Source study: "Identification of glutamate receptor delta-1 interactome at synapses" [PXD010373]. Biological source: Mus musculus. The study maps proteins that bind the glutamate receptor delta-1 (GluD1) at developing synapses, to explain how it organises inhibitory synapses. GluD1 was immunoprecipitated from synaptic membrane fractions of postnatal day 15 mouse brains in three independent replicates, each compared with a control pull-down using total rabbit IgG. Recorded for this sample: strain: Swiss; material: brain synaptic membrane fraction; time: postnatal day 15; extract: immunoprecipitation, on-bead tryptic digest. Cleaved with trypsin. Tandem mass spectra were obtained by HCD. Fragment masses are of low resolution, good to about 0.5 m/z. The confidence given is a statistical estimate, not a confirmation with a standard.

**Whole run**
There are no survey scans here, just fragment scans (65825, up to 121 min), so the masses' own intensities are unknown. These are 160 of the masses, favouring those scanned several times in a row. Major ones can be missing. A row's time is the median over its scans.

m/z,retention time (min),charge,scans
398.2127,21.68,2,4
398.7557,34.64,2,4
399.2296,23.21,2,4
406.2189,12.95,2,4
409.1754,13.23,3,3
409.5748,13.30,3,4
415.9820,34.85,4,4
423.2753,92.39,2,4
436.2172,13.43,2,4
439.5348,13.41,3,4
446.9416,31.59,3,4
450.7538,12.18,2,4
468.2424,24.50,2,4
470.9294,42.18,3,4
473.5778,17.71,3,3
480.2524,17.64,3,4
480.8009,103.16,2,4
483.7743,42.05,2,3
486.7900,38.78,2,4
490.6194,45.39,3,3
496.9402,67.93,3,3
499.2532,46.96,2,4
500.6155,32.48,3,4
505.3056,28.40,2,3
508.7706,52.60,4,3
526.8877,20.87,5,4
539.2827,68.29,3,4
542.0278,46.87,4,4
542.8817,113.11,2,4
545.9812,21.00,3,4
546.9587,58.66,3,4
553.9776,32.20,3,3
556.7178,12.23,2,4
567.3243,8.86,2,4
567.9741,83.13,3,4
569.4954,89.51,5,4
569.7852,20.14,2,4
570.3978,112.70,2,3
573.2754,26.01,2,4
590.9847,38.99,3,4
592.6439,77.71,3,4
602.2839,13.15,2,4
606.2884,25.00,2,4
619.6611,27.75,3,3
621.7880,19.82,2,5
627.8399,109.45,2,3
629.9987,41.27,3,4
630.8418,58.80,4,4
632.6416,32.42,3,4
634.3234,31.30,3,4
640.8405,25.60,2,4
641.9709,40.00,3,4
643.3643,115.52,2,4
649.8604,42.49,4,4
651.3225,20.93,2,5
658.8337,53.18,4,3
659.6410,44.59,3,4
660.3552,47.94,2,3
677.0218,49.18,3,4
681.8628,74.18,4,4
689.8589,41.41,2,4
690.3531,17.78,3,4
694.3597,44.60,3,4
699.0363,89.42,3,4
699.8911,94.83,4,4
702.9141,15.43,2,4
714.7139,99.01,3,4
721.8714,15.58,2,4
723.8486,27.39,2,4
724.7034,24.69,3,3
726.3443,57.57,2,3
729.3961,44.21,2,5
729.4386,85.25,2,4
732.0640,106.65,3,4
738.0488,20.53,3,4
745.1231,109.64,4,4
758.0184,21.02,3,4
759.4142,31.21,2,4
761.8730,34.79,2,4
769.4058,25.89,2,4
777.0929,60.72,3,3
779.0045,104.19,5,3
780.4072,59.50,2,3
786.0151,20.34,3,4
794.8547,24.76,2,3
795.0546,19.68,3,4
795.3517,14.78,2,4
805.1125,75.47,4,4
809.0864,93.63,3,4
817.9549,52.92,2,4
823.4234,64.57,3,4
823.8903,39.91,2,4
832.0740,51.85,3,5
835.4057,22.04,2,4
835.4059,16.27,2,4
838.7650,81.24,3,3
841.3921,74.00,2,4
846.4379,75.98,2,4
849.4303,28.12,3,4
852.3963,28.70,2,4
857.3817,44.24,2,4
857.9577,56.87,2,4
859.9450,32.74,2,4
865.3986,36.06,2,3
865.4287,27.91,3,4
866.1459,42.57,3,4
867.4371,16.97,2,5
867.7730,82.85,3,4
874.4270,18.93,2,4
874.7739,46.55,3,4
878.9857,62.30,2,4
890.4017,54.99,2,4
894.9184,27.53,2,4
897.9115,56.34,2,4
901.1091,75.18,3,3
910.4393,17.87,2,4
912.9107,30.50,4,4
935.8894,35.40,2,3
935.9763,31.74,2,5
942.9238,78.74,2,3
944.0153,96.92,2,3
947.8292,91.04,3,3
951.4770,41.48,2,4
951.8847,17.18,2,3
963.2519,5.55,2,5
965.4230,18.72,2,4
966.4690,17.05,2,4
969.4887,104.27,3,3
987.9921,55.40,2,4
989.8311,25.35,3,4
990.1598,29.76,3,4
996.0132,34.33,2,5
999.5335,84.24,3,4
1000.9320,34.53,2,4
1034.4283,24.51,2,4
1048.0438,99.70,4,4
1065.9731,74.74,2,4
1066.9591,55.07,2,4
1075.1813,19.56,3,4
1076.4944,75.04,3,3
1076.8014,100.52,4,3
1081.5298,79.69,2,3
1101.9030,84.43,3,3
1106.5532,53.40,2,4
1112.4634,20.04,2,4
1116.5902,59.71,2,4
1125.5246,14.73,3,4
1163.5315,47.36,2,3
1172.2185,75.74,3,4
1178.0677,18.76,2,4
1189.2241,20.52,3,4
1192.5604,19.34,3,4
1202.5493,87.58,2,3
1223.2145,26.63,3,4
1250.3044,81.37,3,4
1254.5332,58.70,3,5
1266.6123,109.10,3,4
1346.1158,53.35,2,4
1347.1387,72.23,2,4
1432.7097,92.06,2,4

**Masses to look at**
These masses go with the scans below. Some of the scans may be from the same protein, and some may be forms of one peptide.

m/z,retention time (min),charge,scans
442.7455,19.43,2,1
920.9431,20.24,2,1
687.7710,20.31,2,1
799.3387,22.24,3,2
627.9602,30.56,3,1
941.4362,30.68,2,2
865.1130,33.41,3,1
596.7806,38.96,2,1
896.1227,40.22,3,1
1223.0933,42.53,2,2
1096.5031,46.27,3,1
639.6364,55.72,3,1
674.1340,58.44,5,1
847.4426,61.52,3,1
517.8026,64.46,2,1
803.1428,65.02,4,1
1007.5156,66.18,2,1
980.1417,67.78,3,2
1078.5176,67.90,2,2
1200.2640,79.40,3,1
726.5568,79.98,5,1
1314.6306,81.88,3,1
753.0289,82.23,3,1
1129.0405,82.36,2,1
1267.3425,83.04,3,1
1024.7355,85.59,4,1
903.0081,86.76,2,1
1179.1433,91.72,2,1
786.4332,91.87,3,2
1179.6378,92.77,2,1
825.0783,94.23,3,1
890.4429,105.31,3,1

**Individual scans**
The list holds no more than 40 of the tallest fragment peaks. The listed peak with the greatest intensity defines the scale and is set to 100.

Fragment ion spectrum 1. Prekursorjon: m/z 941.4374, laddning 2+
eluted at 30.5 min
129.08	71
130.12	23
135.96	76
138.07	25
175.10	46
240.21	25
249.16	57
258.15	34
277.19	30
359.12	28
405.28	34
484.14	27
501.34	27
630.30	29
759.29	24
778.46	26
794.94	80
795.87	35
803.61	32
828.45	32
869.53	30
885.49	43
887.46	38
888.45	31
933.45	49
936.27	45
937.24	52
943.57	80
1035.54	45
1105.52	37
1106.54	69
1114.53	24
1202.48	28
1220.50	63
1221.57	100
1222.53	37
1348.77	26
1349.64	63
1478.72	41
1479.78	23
Annotated peaks: 175.10 [y1 +R]; 501.34 [y3 +YY]; 630.30 [y4 +E]; 887.46 [y6 +QE]; 1105.52 [y8 +AF]; 1220.50 [y9 +D]; 1348.77 [y10 +K]; 803.61 [y12(2+) +QE]; 277.19 [b2 +LY]; 405.28 [b3 +Q]; 484.14 [y3-NH3]; 1202.48 [y9-H2O]; 1106.54 [b9-NH3]; 249.16 [a2]; 759.29 [y5 or b6-H2O]; 135.96 [imm. Y]
Proposed sequence: LYQEKDAFQEEYYR (99%)

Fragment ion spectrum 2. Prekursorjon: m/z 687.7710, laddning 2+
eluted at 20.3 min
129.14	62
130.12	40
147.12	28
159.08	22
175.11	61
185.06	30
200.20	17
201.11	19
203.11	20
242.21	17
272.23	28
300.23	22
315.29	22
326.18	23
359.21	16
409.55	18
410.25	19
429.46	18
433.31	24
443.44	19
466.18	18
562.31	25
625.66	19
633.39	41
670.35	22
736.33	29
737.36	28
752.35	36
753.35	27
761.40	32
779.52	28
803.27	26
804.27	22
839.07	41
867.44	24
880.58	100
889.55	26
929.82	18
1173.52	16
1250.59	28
Annotated peaks: 752.35 [y6]; 867.44 [y7 +D]; 203.11 [b2 +TT]; 185.06 [b2-H2O]; 272.23 [b3-H2O]; 359.21 [b4-H2O]; 175.11 [y1 or a2]
Proposed sequence: TTSSMDPSDM(+15.99)MR (45%); or TTSSMDPSDMM(+15.99)R (45%)
Positional isomers that this scan does not fully resolve.

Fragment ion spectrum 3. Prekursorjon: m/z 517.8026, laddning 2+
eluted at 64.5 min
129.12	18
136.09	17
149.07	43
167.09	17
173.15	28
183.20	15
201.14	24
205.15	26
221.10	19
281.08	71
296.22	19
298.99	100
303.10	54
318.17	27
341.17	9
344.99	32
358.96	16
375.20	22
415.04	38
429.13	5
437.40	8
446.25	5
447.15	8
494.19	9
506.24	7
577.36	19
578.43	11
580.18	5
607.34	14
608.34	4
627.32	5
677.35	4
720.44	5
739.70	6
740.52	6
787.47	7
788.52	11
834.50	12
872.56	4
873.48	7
Annotated peaks: none made
Proposed sequence: no peptide assigned

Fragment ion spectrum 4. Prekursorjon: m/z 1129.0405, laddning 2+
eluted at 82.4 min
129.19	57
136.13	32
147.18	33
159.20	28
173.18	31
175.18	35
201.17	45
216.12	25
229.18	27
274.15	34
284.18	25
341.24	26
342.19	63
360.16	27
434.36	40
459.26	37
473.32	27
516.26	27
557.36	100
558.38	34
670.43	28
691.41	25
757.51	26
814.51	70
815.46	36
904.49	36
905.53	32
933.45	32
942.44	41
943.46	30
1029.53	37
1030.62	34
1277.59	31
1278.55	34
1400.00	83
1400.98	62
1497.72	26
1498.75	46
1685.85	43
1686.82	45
Annotated peaks: 147.18 [y1 +K]; 434.36 [y4 +SLS]; 691.41 [y6 +QE]; 933.45 [y8 +EI]; 1277.59 [y11 +SQE]; 1497.72 [y13 +GY]; 1685.85 [y15 +GM]; 229.18 [b2 +ID]; 342.19 [b3 +I]; 473.32 [b4 +M]; 129.19 [y1-H2O]; 216.12 [y2-H2O]; 201.17 [a2]; 136.13 [imm. Y]; 1686.82 [y15 isotope]
Proposed sequence: IDIMVGMGYSQEEIQESLSK (99%)

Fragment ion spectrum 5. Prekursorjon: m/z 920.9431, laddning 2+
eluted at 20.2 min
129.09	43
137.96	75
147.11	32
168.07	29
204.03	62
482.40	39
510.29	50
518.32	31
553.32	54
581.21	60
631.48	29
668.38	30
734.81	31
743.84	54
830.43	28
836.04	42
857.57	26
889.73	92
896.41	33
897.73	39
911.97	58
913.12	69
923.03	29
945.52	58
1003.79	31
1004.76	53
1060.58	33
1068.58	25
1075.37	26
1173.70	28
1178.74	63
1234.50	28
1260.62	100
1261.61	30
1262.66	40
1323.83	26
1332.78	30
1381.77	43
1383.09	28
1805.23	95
Annotated peaks: 518.32 [y5]; 631.48 [y6 +L]; 945.52 [y9 +GQE]; 1060.58 [y10 +D]; 1173.70 [y11 +L]; 1260.62 [y12 +S]; 734.81 [y14(2+) +HA]; 836.04 [y16(2+) +SD]; 510.29 [b5]; 581.21 [b6 +A]; 668.38 [b7 +S]; 896.41 [b9 +LD]; 1323.83 [b13]; 553.32 [a6]; 911.97 [prec-H2O(2+)]; 1261.61 [y12 isotope]
Proposed sequence: GLSDHASLDGQELGAQSR (99%)

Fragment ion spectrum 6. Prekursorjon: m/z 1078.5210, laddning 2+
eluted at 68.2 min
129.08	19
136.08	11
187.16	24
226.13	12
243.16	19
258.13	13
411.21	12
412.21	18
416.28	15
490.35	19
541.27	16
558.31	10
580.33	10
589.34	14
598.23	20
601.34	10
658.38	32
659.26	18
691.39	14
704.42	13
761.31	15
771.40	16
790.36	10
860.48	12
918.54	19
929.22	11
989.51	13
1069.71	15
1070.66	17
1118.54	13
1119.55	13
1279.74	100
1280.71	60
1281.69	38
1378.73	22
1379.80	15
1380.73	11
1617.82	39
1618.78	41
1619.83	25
Annotated peaks: 490.35 [y4]; 589.34 [y5 +V]; 704.42 [y6 +D]; 1279.74 [y11]; 1378.73 [y12 +V]; 771.40 [y13(2+) +Y]; 929.22 [y16(2+) +EEG]; 243.16 [b2 +QN]; 558.31 [b5 +GEE]; 129.08 [y1-H2O]; 258.13 [y2-H2O]; 226.13 [b2-NH3]; 411.21 [b4-H2O]; 412.21 [b4-NH3]; 541.27 [b5-NH3]; 598.23 [b6-NH3]; 761.31 [b7-NH3]; 860.48 [b8-NH3]; 1069.71 [prec-H2O(2+)]; 136.08 [imm. Y]; 1280.71 [y11 isotope]; 1379.80 [y12 isotope]
Proposed sequence: QNGEEGYVPTTYIDVTLEK (99%)

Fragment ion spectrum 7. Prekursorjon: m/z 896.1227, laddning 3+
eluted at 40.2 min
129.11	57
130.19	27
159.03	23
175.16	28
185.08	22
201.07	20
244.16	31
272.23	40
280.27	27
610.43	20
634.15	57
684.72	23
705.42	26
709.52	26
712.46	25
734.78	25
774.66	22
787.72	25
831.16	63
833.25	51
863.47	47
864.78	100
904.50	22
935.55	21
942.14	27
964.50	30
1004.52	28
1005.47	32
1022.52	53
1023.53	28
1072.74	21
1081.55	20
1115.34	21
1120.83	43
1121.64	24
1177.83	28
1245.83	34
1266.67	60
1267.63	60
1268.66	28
Annotated peaks: 610.43 [y5]; 709.52 [y6 +V]; 1266.67 [y11]; 634.15 [y11(2+)]; 684.72 [y12(2+) +T]; 734.78 [y13(2+) +T]; 833.25 [y15(2+) +PV]; 942.14 [y17(2+) +MS]; 1120.83 [y20(2+) +EEV]; 1245.83 [y22(2+) +HL]; 831.16 [y22(3+)]; 863.47 [y23(3+) +P]; 705.42 [b6]; 935.55 [b8 +VM]; 1022.52 [b9 +S]; 129.11 [y1-H2O]; 1004.52 [b9-H2O]; 1023.53 [b9 isotope]; 1267.63 [y11 isotope]
Proposed sequence: VPHLEEVMSPVTTPTDEDVGHRIK (99%)

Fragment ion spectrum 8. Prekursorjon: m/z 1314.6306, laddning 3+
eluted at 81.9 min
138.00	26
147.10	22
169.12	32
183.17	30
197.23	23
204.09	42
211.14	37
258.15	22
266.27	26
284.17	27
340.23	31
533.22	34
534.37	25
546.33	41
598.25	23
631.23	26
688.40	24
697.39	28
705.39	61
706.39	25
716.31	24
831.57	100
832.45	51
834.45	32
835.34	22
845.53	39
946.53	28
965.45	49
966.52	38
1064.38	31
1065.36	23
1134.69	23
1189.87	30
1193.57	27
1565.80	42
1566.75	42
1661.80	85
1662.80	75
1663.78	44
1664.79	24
Annotated peaks: 147.10 [y1 +K]; 533.22 [y5]; 705.39 [y7 +GD]; 834.45 [y8 +E]; 965.45 [y9 +M]; 1064.38 [y10 +V]; 1193.57 [y11 +E]; 1661.80 [y15]; 831.57 [y15(2+)]; 845.53 [b8]; 946.53 [b9 +T]; 1134.69 [b11 +ST]; 1565.80 [b16]; 1189.87 [b24(2+)]; 258.15 [y2-H2O]; 688.40 [y7-NH3]; 631.23 [b6 or y6-NH3]; 706.39 [y7 isotope]; 835.34 [y8 isotope]; 966.52 [y9 isotope]; 1065.36 [y10 isotope]; 1566.75 [b16 isotope]
Proposed sequence: KSITNSTLTSTGSSEAPVSFDGLPLEEEVMEGDGSLEK (90%)

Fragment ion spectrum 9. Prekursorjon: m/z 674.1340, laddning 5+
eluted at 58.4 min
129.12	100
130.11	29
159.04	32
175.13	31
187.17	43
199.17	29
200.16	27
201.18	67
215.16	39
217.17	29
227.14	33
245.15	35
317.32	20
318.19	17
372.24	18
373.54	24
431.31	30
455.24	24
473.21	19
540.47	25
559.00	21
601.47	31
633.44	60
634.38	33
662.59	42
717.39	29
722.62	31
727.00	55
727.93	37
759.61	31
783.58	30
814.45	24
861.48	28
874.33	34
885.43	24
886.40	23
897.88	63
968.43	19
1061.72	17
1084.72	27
Annotated peaks: 175.13 [y1 +R]; 431.31 [y3 +QK]; 633.44 [y5 +SD]; 317.32 [y5(2+)]; 861.48 [y7 +DI]; 540.47 [b9(2+)]; 662.59 [b11(2+) +ED]; 727.00 [b12(2+) +E]; 783.58 [b13(2+) +L]; 874.33 [b22(3+)]; 159.04 [imm. W]
Proposed sequence: DRWINAGHEEDELKPFVEPELDISDQKR via the M+1 peak (85%)

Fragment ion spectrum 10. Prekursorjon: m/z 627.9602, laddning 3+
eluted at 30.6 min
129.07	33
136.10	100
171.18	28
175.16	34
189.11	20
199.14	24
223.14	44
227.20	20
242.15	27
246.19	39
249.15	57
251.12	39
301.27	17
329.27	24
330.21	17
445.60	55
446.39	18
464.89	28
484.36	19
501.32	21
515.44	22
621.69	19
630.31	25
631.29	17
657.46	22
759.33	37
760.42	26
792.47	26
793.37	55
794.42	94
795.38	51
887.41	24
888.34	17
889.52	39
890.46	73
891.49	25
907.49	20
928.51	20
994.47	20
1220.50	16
The same neutral mass as scan 1, at another charge and at about the same time. Recurring here: that scan's y1, y3, y4, y6 and y9.
Annotated peaks: 175.16 [y1 +R]; 501.32 [y3 +YY]; 251.12 [y3(2+)]; 630.31 [y4 +E]; 759.33 [y5 +E]; 887.41 [y6 +Q]; 1220.50 [y9 +DAF]; 484.36 [y3-NH3]; 249.15 [a2]; 136.10 [imm. Y]; 888.34 [y6 isotope]
Proposed sequence: LYQEKDAFQEEYYR (90%)

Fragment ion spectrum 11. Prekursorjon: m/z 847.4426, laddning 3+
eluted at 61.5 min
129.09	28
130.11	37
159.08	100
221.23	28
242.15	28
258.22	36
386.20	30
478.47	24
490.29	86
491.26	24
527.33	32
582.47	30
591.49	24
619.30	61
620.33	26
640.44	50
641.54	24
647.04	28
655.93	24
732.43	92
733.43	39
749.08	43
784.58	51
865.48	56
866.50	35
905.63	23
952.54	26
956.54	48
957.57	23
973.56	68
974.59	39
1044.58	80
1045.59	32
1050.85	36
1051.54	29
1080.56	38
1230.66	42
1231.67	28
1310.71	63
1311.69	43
Annotated peaks: 490.29 [y4]; 619.30 [y5 +E]; 732.43 [y6 +L]; 973.56 [y8 +QL]; 1044.58 [y9 +A]; 1230.66 [y10 +W]; 242.15 [b2 +LQ]; 527.33 [b4 +ER]; 640.44 [b5 +L]; 865.48 [b7 +PQ]; 952.54 [b8 +S]; 1080.56 [b9 +Q]; 591.49 [b10(2+) +T]; 1310.71 [b11 +E]; 655.93 [b11(2+)]; 749.08 [b12(2+) +W]; 784.58 [b13(2+) +A]; 129.09 [y1-H2O]; 130.11 [y1-NH3]; 258.22 [y2-NH3]; 386.20 [y3-NH3]; 956.54 [y8-NH3]; 582.47 [b10-H2O(2+)]; 647.04 [b11-H2O(2+)]; 159.08 [imm. W]; 491.26 [y4 isotope]; 620.33 [y5 isotope]; 641.54 [b5 isotope]; 733.43 [y6 isotope]; 866.50 [b7 isotope]; 957.57 [y8-NH3 isotope]; 974.59 [y8 isotope]; 1045.59 [y9 isotope]; 1231.67 [y10 isotope]; 1311.69 [b11 isotope]
Proposed sequence: LQERLPQSQTEWAQLLESQQK (99%)

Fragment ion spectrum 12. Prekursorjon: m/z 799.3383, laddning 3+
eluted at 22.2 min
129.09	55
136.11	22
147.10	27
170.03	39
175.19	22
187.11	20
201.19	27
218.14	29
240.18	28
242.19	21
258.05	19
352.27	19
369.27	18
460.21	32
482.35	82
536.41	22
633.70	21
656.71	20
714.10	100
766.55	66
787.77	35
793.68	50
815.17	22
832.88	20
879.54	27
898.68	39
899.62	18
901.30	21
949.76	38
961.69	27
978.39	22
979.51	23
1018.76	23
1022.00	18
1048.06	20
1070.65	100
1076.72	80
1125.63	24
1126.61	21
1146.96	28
Annotated peaks: 147.10 [y1 +K]; 460.21 [y4 +PSE]; 815.17 [y13(2+)]; 879.54 [y14(2+) +E]; 1018.76 [y16(2+) +DY]; 1125.63 [b18(2+)]; 129.09 [y1-H2O]; 258.05 [y2-H2O]; 218.14 [a2]; 793.68 [prec-H2O(3+)]; 136.11 [imm. Y]
Proposed sequence: NMDDYEDFDEKRNTYPSEK (90%)

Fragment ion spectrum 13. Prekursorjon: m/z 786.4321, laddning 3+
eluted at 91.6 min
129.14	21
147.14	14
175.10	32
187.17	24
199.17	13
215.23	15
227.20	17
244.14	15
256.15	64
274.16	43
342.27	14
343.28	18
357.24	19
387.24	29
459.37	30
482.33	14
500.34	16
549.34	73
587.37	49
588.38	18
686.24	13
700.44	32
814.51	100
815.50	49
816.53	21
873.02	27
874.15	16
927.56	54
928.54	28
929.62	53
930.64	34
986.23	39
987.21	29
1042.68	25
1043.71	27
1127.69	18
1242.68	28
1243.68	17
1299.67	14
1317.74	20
Annotated peaks: 459.37 [y4]; 587.37 [y5 +Q]; 700.44 [y6 +L]; 814.51 [y7 +N]; 927.56 [y8 +I]; 1127.69 [y10 +SL]; 1242.68 [y11 +D]; 686.24 [y12(2+) +K]; 873.02 [y15(2+) +DQM]; 929.62 [y16(2+) +L]; 986.23 [y17(2+) +L]; 1042.68 [y18(2+) +L]; 274.16 [b3 +SSV]; 387.24 [b4 +L]; 500.34 [b5 +L]; 1317.74 [b12]; 256.15 [b3-H2O]; 482.33 [b5-H2O]; 549.34 [b10-H2O(2+)]; 1299.67 [b12-H2O]; 147.14 [a2]; 175.10 [y1 or b2]; 588.38 [y5 isotope]; 928.54 [y8 isotope]; 1243.68 [y11 isotope]
Proposed sequence: SSVLLLDQMKDSLINLQNGIR (99%)

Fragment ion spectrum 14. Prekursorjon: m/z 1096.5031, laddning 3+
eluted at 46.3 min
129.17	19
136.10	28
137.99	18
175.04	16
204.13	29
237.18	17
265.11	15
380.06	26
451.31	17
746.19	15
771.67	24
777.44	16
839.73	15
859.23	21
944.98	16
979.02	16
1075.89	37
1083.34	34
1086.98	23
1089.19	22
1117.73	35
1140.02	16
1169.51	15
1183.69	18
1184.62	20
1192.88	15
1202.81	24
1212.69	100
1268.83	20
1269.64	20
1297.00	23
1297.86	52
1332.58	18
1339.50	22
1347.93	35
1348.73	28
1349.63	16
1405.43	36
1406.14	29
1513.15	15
Annotated peaks: 175.04 [y1 +R]; 1075.89 [y19(2+)]; 1183.69 [y21(2+) +TD]; 1268.83 [y23(2+) +LG]; 1297.00 [y24(2+) +G]; 1347.93 [y25(2+) +T]; 1405.43 [y26(2+) +D]; 265.11 [b2 +YT]; 380.06 [b3 +D]; 1086.98 [b21(2+)]; 1169.51 [b23-H2O(2+)]; 237.18 [a2]; 451.31 [a4]; 859.23 [y15(2+) or y24-H2O(3+)]; 136.10 [imm. Y]
Proposed sequence: YTDVDTGLGTDLSMTTQSGDLPSKDRDQDR (90%)

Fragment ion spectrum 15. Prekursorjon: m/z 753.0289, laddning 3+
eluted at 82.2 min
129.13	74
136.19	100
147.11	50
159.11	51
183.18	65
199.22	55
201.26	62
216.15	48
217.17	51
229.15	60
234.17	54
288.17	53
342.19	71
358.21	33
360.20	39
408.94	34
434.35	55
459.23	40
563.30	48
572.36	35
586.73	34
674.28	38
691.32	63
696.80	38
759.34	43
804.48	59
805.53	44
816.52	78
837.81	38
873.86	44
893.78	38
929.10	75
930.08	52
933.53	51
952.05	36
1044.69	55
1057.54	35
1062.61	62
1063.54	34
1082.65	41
Same neutral mass as scan 4, in a different charge state and at about the same time. Recurring here: that scan's b2, b3, y1, y4, y6 and y8.
Annotated peaks: 147.11 [y1 +K]; 234.17 [y2 +S]; 434.35 [y4 +SL]; 563.30 [y5 +E]; 691.32 [y6 +Q]; 804.48 [y7 +I]; 933.53 [y8 +E]; 1062.61 [y9 +E]; 229.15 [b2 +ID]; 342.19 [b3 +I]; 572.36 [b5 +MV]; 129.13 [y1-H2O]; 136.19 [imm. Y]; 1063.54 [y9 isotope]
Proposed sequence: IDIMVGMGYSQEEIQESLSK (99%)

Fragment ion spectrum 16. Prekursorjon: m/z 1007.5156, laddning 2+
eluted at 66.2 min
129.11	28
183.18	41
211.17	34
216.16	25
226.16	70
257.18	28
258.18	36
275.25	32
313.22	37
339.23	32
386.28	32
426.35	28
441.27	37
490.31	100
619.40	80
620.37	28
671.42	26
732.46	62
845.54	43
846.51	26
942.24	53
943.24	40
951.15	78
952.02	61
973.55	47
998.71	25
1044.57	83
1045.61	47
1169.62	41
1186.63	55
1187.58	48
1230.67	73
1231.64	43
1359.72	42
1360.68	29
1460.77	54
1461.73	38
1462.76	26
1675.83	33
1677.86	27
Against scan 11, the neutral mass is about 526.29 Da lighter. Shared peaks include that scan's y4, y5, y6, y8, y9 and y10. Moved by the same mass: scan 11's b7 to 339.23 (b3 here), b8 to 426.35 (b4 here).
Annotated peaks: 275.25 [y2 +QK]; 490.31 [y4 +SQ]; 619.40 [y5 +E]; 732.46 [y6 +L]; 845.54 [y7 +L]; 973.55 [y8 +Q]; 1044.57 [y9 +A]; 1230.67 [y10 +W]; 1359.72 [y11 +E]; 1460.77 [y12 +T]; 1675.83 [y14 +SQ]; 951.15 [y16(2+) +PQ]; 211.17 [b2 +LP]; 339.23 [b3 +Q]; 426.35 [b4 +S]; 1169.62 [b10]; 129.11 [y1-H2O]; 257.18 [y2-H2O]; 258.18 [y2-NH3]; 386.28 [y3-NH3]; 671.42 [y11-H2O(2+)]; 183.18 [a2]; 998.71 [prec-H2O(2+)]; 620.37 [y5 isotope]; 846.51 [y7 isotope]; 1045.61 [y9 isotope]; 1231.64 [y10 isotope]; 1360.68 [y11 isotope]; 1461.73 [y12 isotope]
Proposed sequence: LPQSQTEWAQLLESQQK (99%)

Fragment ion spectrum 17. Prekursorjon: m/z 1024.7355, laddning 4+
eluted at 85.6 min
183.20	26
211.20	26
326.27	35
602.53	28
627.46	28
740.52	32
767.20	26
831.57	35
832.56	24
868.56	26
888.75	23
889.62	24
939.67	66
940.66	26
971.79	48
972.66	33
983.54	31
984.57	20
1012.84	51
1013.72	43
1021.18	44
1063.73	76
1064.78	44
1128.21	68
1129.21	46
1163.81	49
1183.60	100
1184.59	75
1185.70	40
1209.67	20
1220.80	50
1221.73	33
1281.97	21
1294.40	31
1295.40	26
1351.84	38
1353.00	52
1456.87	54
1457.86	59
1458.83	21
Annotated peaks: 602.53 [y11(2+)]; 767.20 [y14(2+) +SLE]; 831.57 [y15(2+) +E]; 888.75 [y16(2+) +D]; 1012.84 [y18(2+) +FT]; 1063.73 [y19(2+) +T]; 1128.21 [y20(2+) +E]; 1163.81 [y21(2+) +A]; 1220.80 [y22(2+) +N]; 1294.40 [y23(2+) +F]; 1351.84 [y24(2+) +D]; 1456.87 [y26(2+) +PL]; 971.79 [y26(3+)]; 627.46 [b5]; 740.52 [b6 +L]; 868.56 [b7 +Q]; 983.54 [b8 +D]; 1183.60 [b10 +AE]; 1281.97 [b22(2+)]; 984.57 [b8 isotope]; 1184.59 [b10 isotope]
Proposed sequence: DRIELLQDAEPLDFNAETFTDESLEPESGRYQPGGR via the M+1 peak (95%)

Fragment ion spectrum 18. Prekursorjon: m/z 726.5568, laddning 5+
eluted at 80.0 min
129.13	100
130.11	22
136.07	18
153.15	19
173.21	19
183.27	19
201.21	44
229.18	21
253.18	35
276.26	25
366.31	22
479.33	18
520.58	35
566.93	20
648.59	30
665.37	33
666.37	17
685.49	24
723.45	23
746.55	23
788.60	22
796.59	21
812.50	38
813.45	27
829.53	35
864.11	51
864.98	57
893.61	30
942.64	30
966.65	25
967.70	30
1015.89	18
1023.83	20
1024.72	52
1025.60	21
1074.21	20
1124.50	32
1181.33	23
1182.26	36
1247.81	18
Annotated peaks: 276.26 [y2 +EK]; 566.93 [y9(2+)]; 746.55 [y12(2+) +TEE]; 966.65 [y16(2+)]; 1023.83 [y17(2+) +D]; 1124.50 [y19(2+) +TV]; 1181.33 [y20(2+) +N]; 864.11 [y22(3+) +PM]; 253.18 [b2 +HD]; 366.31 [b3 +I]; 479.33 [b4 +I]; 665.37 [b6 +GE]; 812.50 [b7 +F]; 520.58 [b9(2+) +KV]; 129.13 [y1-H2O]; 666.37 [b6 isotope]
Proposed sequence: HDIIGEFKVPMNTVDFGHVTEEWRDLQSAEK via the M+1 peak (75%); or HDIIGEFKVPMNTVDFGHVTEEWRDLQ(+0.98)SAEK (10%)
Deamidation and a 13C precursor both add about 1 Da.

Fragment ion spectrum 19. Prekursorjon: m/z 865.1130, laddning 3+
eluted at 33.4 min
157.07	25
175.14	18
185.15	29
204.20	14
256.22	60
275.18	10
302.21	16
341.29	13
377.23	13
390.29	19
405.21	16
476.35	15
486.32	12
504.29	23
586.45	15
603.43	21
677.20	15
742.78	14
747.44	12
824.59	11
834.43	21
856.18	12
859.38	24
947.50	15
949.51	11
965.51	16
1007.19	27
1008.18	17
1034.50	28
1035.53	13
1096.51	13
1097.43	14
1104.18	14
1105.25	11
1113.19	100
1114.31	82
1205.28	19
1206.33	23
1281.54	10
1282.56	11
Annotated peaks: 175.14 [y1 +R]; 747.44 [y7]; 834.43 [y8 +S]; 947.50 [y9 +I]; 1034.50 [y10 +S]; 586.45 [y11(2+) +H]; 1007.19 [y19(2+)]; 1113.19 [y21(2+) +PD]; 742.78 [y21(3+)]; 1205.28 [y23(2+) +AI]; 185.15 [b2 +AI]; 256.22 [b3 +A]; 949.51 [b9-H2O]; 341.29 [a4]; 157.07 [a2 or y1-H2O]; 1104.18 [b22(2+) or y21-H2O(2+)]; 859.38 [prec-H2O(3+)]; 1035.53 [y10 isotope]
Proposed sequence: AIAIPDERTPVASTHSISSATTPDR (90%)

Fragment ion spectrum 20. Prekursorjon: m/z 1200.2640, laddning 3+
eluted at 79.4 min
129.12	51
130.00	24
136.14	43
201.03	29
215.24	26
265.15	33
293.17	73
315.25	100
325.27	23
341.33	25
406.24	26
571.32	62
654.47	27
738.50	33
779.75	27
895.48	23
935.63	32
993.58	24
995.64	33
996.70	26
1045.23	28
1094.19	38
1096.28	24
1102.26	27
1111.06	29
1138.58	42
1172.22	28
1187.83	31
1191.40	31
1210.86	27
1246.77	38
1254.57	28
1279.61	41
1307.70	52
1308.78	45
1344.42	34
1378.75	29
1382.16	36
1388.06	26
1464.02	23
Annotated peaks: 315.25 [y3 +PAK]; 738.50 [y7]; 995.64 [y9 +QE]; 1307.70 [y12 +PSQ]; 654.47 [y12(2+)]; 1378.75 [y13 +A]; 1210.86 [y23(2+)]; 1344.42 [y26(2+) +PVA]; 1388.06 [y27(2+) +S]; 293.17 [b2 +YE]; 406.24 [b3 +L]; 129.12 [y1-H2O]; 895.48 [b8-NH3]; 935.63 [b18-H2O(2+)]; 265.15 [a2]; 1102.26 [b21-H2O(2+) or y21-NH3(2+)]; 136.14 [imm. Y]; 996.70 [y9 isotope]; 1308.78 [y12 isotope]
Proposed sequence: YELTGNFSPVASLQHADGFSVAPSQQEPNLVPAK (90%)

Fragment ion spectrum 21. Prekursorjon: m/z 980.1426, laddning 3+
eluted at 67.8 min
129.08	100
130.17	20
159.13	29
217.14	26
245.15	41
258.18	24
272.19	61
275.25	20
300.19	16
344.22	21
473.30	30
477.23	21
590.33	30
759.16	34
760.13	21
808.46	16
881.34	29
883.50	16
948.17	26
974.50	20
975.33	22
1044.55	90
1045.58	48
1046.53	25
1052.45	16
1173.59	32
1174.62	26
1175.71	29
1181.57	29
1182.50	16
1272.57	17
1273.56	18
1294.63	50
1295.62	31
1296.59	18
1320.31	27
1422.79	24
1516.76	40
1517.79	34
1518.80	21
Annotated peaks: 275.25 [y2 +QK]; 477.23 [y4 +SD]; 590.33 [y5 +I]; 1044.55 [y9]; 1173.59 [y10 +E]; 1272.57 [y11 +V]; 1516.76 [y13 +PF]; 759.16 [y13(2+)]; 1320.31 [y23(2+)]; 300.19 [b2 +WI]; 808.46 [b7]; 1052.45 [b9 +ED]; 1181.57 [b10 +E]; 1294.63 [b11 +L]; 1422.79 [b12 +K]; 883.50 [b15(2+) +PFV]; 948.17 [b16(2+) +E]; 129.08 [y1-H2O]; 258.18 [y2-NH3]; 272.19 [a2]; 974.50 [prec-H2O(3+)]; 159.13 [imm. W]; 1045.58 [y9 isotope]; 1174.62 [y10 isotope]; 1182.50 [b10 isotope]; 1295.62 [b11 isotope]; 1517.79 [y13 isotope]
Proposed sequence: WINAGHEEDELKPFVEPELDISDQK (99%)

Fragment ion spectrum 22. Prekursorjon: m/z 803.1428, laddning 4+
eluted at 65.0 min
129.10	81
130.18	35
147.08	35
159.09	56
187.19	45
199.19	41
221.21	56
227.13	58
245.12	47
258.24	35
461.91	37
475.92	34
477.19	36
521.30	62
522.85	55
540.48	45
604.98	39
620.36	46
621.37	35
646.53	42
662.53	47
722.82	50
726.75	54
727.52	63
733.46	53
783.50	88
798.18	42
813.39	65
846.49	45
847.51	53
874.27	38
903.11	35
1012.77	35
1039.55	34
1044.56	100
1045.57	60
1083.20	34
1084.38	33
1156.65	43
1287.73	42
Annotated peaks: 147.08 [y1 +K]; 477.19 [y4 +SDQ]; 1044.56 [y9]; 813.39 [b7]; 475.92 [b8(2+) +H]; 540.48 [b9(2+) +E]; 604.98 [b10(2+) +E]; 662.53 [b11(2+) +D]; 726.75 [b12(2+) +E]; 783.50 [b13(2+) +L]; 847.51 [b14(2+) +K]; 722.82 [b18(3+)]; 798.18 [b20(3+) +PE]; 874.27 [b22(3+) +LD]; 129.10 [y1-H2O]; 522.85 [b13(3+) or y9(2+)]; 159.09 [imm. W]; 1045.57 [y9 isotope]
Proposed sequence: DRWINAGHEEDELKPFVEPELDISDQK (99%)

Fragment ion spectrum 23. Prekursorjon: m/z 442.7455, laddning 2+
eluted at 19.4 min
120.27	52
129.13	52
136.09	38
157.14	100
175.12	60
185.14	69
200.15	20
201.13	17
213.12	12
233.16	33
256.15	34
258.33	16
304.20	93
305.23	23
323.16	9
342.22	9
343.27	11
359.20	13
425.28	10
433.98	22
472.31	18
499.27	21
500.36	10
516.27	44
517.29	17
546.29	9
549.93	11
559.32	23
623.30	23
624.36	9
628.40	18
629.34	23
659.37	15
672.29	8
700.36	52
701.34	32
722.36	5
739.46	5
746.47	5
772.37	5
Relative to scan 19, this peptide measures about 1708.84 Da lighter. The peaks in common include scan 19's b2, b3 and y1.
Annotated peaks: 175.12 [y1 +R]; 304.20 [y2 +E]; 516.27 [y4 +PD]; 629.34 [y5 +I]; 700.36 [y6 +A]; 185.14 [b2 +AI]; 256.15 [b3 +A]; 157.14 [a2]; 433.98 [prec-H2O(2+)]; 517.29 [y4 isotope]
Proposed sequence: AIAIPDER (99%)

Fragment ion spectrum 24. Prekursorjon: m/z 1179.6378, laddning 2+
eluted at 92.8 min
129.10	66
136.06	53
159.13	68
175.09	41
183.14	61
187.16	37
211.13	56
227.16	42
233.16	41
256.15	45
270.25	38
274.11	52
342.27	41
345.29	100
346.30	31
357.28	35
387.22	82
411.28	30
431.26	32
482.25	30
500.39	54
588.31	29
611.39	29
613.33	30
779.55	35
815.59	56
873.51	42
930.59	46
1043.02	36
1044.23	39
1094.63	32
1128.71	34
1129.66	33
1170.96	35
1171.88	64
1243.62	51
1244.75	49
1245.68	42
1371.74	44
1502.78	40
Compared with scan 13, the neutral mass is about 0.99 Da heavier. Shared peaks include scan 13's b3, b4, b5, y15(2+) and y18(2+).
Annotated peaks: 345.29 [y3 +GIR]; 588.31 [y5 +QN(+0.98)]; 1128.71 [y10]; 1243.62 [y11 +D]; 1371.74 [y12 +K]; 1502.78 [y13 +M]; 873.51 [y15(2+) +DQ]; 1043.02 [y18(2+) +LLL]; 274.11 [b3 +SSV]; 387.22 [b4 +L]; 500.39 [b5 +L]; 613.33 [b6 +L]; 270.25 [y2-H2O]; 256.15 [b3-H2O]; 482.25 [b5-H2O]; 175.09 [y1 or b2]; 1170.96 [prec-H2O(2+)]; 1244.75 [y11 isotope]
Proposed sequence: SSVLLLDQMKDSLINLQN(+0.98)GIR (95%)

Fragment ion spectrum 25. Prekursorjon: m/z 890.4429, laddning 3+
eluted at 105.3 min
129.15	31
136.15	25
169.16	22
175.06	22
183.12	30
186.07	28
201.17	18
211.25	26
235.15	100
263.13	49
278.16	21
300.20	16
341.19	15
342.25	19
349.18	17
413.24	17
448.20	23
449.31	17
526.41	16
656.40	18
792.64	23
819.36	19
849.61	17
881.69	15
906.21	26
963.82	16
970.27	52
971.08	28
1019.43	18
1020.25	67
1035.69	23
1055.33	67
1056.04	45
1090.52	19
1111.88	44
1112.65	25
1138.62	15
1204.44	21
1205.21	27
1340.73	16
Annotated peaks: 278.16 [y2 +MK]; 349.18 [y3 +A]; 175.06 [y3(2+)]; 1090.52 [y9]; 1340.73 [y11 +SY]; 792.64 [y13(2+) +DQ]; 970.27 [y16(2+) +ELL]; 1019.43 [y17(2+) +V]; 1055.33 [y18(2+) +A]; 1111.88 [y19(2+) +L]; 1204.44 [y21(2+) +GQ]; 263.13 [b2 +DF]; 448.20 [b4 +GQ]; 129.15 [y1-H2O]; 656.40 [b12-H2O(2+)]; 235.15 [a2]; 136.15 [imm. Y]
Proposed sequence: DFGQLAVELLDQSYKQDEQLAMK (90%)

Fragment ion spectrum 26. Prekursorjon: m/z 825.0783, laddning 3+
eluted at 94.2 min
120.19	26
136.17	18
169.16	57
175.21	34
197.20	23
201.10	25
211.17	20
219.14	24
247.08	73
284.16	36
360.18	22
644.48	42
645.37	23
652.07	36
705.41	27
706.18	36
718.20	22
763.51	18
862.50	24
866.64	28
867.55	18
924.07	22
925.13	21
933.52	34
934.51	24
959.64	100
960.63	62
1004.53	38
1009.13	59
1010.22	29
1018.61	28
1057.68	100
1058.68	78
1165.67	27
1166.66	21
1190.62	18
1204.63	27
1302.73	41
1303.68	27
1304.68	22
Annotated peaks: 175.21 [y1 +R]; 201.10 [y3(2+) +LI]; 1018.61 [y9]; 1165.67 [y10 +F]; 1302.73 [y11 +H]; 652.07 [y11(2+)]; 866.64 [y15(2+)]; 924.07 [y16(2+) +D]; 959.64 [y17(2+) +A]; 1009.13 [y18(2+) +V]; 1057.68 [y19(2+) +P]; 705.41 [y19(3+)]; 247.08 [b2 +MD]; 360.18 [b3 +L]; 219.14 [a2]; 120.19 [imm. F]; 1166.66 [y10 isotope]; 1303.68 [y11 isotope]
Proposed sequence: MDLPVADDNTVHFNSTLMALIR (99%)

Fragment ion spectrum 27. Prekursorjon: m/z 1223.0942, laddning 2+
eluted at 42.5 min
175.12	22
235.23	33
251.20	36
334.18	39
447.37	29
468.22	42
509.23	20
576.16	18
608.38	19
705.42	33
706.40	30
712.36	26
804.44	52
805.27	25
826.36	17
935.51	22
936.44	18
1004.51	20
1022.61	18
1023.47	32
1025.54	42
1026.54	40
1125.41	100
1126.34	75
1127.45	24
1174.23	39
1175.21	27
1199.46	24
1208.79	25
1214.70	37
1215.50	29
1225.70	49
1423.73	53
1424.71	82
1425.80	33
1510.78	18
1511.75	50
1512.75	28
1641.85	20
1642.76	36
Compared with scan 7, this peptide measures about 241.17 Da lighter. Shared peaks include that scan's b6, b8 and b9. Moved by the same mass, divided by the ion's charge: that scan's y6 to 468.22 (y4 here), y11 to 1025.54 (y9 here), y22(2+) to 1125.41 (y20(2+) here).
Annotated peaks: 175.12 [y1 +R]; 468.22 [y4 +VGH]; 712.36 [y6 +ED]; 1025.54 [y9 +PTD]; 1423.73 [y13]; 1510.78 [y14 +S]; 1641.85 [y15 +M]; 1125.41 [y20(2+)]; 334.18 [b3 +VPH]; 447.37 [b4 +L]; 576.16 [b5 +E]; 705.42 [b6 +E]; 804.44 [b7 +V]; 935.51 [b8 +M]; 1022.61 [b9 +S]; 1004.51 [b9-H2O]; 805.27 [b7 isotope]
Proposed sequence: VPHLEEVMSPVTTPTDEDVGHR (99%)

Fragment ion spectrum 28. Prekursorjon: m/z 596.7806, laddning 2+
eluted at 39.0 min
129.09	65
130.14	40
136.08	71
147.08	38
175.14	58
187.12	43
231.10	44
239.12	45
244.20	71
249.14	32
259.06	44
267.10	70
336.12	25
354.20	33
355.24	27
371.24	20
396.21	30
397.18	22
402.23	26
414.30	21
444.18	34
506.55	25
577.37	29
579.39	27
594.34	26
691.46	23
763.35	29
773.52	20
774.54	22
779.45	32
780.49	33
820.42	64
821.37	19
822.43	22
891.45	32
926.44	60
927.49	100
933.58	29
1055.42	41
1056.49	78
Annotated peaks: 175.14 [y1 +R]; 779.45 [y6]; 926.44 [y7 +F]; 1055.42 [y8 +E]; 267.10 [b2 +HE]; 414.30 [b3 +F]; 402.23 [y3-NH3]; 249.14 [b2-H2O]; 396.21 [b3-H2O]; 239.12 [a2]
Proposed sequence: HEFWSSPFR (99%)

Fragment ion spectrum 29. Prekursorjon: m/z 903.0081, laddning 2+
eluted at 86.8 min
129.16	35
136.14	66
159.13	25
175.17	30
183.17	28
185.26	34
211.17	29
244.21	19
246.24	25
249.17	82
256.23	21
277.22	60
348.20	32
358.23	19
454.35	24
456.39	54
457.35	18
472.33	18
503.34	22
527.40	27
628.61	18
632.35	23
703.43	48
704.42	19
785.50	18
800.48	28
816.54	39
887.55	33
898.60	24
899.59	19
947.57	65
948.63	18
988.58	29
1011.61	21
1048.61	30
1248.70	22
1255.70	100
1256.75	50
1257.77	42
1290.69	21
Annotated peaks: 246.24 [y2 +VK]; 456.39 [y4 +PI]; 527.40 [y5 +A]; 785.50 [y7 +EE]; 898.60 [y8 +L]; 1011.61 [y9 +L]; 1255.70 [y11 +PF]; 628.61 [y11(2+)]; 277.22 [b2 +YL]; 348.20 [b3 +A]; 129.16 [y1-H2O]; 249.17 [a2]; 457.35 [y4 isotope]; 1256.75 [y11 isotope]
Proposed sequence: YLATTPFLLEEAPIVK (99%)

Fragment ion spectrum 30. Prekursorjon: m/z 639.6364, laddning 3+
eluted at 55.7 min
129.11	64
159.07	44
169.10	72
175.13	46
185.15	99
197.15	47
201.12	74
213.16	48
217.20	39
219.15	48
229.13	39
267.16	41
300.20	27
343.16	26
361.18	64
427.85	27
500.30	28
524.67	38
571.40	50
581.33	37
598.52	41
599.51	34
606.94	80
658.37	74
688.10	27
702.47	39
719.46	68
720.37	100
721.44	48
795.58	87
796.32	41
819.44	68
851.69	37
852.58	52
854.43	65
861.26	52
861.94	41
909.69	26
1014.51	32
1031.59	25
Annotated peaks: 175.13 [y1 +R]; 361.18 [y2 +W]; 720.37 [y5 +TEE]; 819.44 [y6 +V]; 688.10 [y11(2+)]; 795.58 [y13(2+) +NT]; 861.26 [y14(2+) +M]; 909.69 [y15(2+) +P]; 606.94 [y15(3+)]; 197.15 [b2 +VP]; 343.16 [y2-H2O]; 169.10 [a2]; 300.20 [a3]; 159.07 [imm. W]; 721.44 [y5 isotope]
Proposed sequence: VPMNTVDFGHVTEEWR (99%)

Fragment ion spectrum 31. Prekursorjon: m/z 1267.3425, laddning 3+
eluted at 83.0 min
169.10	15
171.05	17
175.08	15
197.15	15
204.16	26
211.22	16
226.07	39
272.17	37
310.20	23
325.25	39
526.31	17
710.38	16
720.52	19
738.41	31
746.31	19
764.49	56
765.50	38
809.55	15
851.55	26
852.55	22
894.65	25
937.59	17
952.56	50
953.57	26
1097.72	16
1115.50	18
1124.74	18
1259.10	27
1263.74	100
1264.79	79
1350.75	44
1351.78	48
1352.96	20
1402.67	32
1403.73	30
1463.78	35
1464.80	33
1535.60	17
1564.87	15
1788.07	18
Annotated peaks: 175.08 [y1 +R]; 272.17 [y2 +P]; 764.49 [y7]; 851.55 [y8 +S]; 952.56 [y9 +T]; 1263.74 [y12 +PTI]; 1350.75 [y13 +S]; 1463.78 [y14 +L]; 1788.07 [y17 +PQV]; 894.65 [y17(2+)]; 526.31 [b5]; 738.41 [b7 +LV]; 809.55 [b8 +A]; 937.59 [b9 +Q]; 211.22 [b2-H2O]; 720.52 [b7-H2O]; 710.38 [a7]; 953.57 [y9 isotope]; 1264.79 [y12 isotope]; 1464.80 [y14 isotope]
Proposed sequence: EVTPVLVAQTQSSGPQTSTTPQVLSPTITSPPNALPR (90%)

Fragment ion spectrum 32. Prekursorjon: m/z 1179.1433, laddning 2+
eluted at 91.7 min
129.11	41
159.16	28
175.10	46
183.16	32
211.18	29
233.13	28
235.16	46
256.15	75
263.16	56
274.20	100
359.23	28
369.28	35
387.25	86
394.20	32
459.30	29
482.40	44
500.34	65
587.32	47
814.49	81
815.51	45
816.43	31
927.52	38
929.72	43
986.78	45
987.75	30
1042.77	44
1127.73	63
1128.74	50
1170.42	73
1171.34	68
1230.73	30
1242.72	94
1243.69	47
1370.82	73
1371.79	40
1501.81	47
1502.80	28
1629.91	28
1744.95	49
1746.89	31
The same neutral mass as scan 13, in a different charge state and at about the same time. The peaks in common include that scan's y4, y5, y7, y8, y10, y11, y16(2+) and y18(2+).
Annotated peaks: 459.30 [y4]; 587.32 [y5 +Q]; 814.49 [y7 +NL]; 927.52 [y8 +I]; 1127.73 [y10 +SL]; 1242.72 [y11 +D]; 1370.82 [y12 +K]; 1501.81 [y13 +M]; 1629.91 [y14 +Q]; 1744.95 [y15 +D]; 929.72 [y16(2+) +L]; 1042.77 [y18(2+) +LL]; 274.20 [b3 +SSV]; 387.25 [b4 +L]; 500.34 [b5 +L]; 1230.73 [b11]; 256.15 [b3-H2O]; 369.28 [b4-H2O]; 482.40 [b5-H2O]; 359.23 [a4]; 175.10 [y1 or b2]; 1170.42 [prec-H2O(2+)]; 815.51 [y7 isotope]; 1128.74 [y10 isotope]; 1243.69 [y11 isotope]; 1371.79 [y12 isotope]; 1502.80 [y13 isotope]
Proposed sequence: SSVLLLDQMKDSLINLQNGIR (99%)

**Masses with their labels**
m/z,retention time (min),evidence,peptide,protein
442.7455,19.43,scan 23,AIAIPDER,a variant or close relative of Mark3
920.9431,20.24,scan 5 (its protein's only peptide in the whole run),GLSDHASLDGQELGAQSR,Sh3bp5l (rests on one peptide)
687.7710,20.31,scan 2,TTSSMDPSDM(+15.99)MR (site uncertain),Mark3
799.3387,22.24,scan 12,NMDDYEDFDEKRNTYPSEK,Lmbrd2
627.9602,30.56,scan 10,LYQEKDAFQEEYYR,Agpat4
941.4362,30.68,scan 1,LYQEKDAFQEEYYR,Agpat4
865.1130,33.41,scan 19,AIAIPDERTPVASTHSISSATTPDR,a variant or close relative of Mark3
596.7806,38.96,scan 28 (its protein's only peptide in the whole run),HEFWSSPFR,Gdf10 (rests on one peptide)
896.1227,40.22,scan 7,VPHLEEVMSPVTTPTDEDVGHRIK,Gramd1b
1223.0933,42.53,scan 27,VPHLEEVMSPVTTPTDEDVGHR,Gramd1b
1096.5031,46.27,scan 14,YTDVDTGLGTDLSMTTQSGDLPSKDRDQDR,Cacna1a
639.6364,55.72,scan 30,VPMNTVDFGHVTEEWR,Syt1
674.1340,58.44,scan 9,DRWINAGHEEDELKPFVEPELDISDQKR via the M+1 peak,Mark3
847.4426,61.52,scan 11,LQERLPQSQTEWAQLLESQQK,Gramd1b
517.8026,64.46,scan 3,no label,-
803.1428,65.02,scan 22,DRWINAGHEEDELKPFVEPELDISDQK,Mark3
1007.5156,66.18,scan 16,LPQSQTEWAQLLESQQK,Gramd1b
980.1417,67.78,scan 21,WINAGHEEDELKPFVEPELDISDQK,Mark3
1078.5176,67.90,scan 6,QNGEEGYVPTTYIDVTLEK,Fnbp1l
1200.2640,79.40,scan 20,YELTGNFSPVASLQHADGFSVAPSQQEPNLVPAK,Abl2
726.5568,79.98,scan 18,HDIIGEFKVPMNTVDFGHVTEEWRDLQSAEK via the M+1 peak (uncertain),Syt1
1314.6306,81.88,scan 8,KSITNSTLTSTGSSEAPVSFDGLPLEEEVMEGDGSLEK,Gramd1b
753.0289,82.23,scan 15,IDIMVGMGYSQEEIQESLSK,Mark3
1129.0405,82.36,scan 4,IDIMVGMGYSQEEIQESLSK,Mark3
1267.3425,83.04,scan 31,EVTPVLVAQTQSSGPQTSTTPQVLSPTITSPPNALPR,Cdc27
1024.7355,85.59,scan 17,DRIELLQDAEPLDFNAETFTDESLEPESGRYQPGGR via the M+1 peak,Lmbrd2
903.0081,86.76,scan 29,YLATTPFLLEEAPIVK,Trpm3
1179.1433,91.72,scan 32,SSVLLLDQMKDSLINLQNGIR,Gramd1b
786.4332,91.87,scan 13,SSVLLLDQMKDSLINLQNGIR,Gramd1b
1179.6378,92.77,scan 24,SSVLLLDQMKDSLINLQN(+0.98)GIR,Gramd1b
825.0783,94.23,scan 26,MDLPVADDNTVHFNSTLMALIR,Cacna1a
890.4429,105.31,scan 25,DFGQLAVELLDQSYKQDEQLAMK,Trpm3

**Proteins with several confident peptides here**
- Scans 2, 4, 9, 15, 19, 21, 22 and 23: 7 peptides of MAP/microtubule affinity-regulating kinase 3 (Mark3, Q03141) or of its close relatives.
- Scans 7, 8, 11, 13, 16, 24, 27 and 32: 6 peptides of Protein Aster-B (Gramd1b, Q80TI0). These scans cover residues 280-317, 573-596, 667-687 and 702-722 of its 738 residues.
- Scans 12 and 17: 2 peptides of G-protein coupled receptor-associated protein LMBRD2 (Lmbrd2, Q8C561). These scans cover residues 286-304 and 646-681 of its 694 residues.
- Scans 14 and 26: 2 peptides of Voltage-dependent P/Q-type calcium channel subunit alpha-1A (Cacna1a, P97445). These scans cover residues 1832-1853 and 2122-2151 of its 2368 residues.
- Scans 18 and 30: 2 peptides of Synaptotagmin-1 (Syt1, P46096). These scans cover residues 237-267 of its 421 residues.
- Scans 25 and 29: 2 peptides of Transient receptor potential cation channel subfamily M member 3 (Trpm3, J9SQF3). These scans cover residues 724-746 and 1529-1544 of its 1732 residues.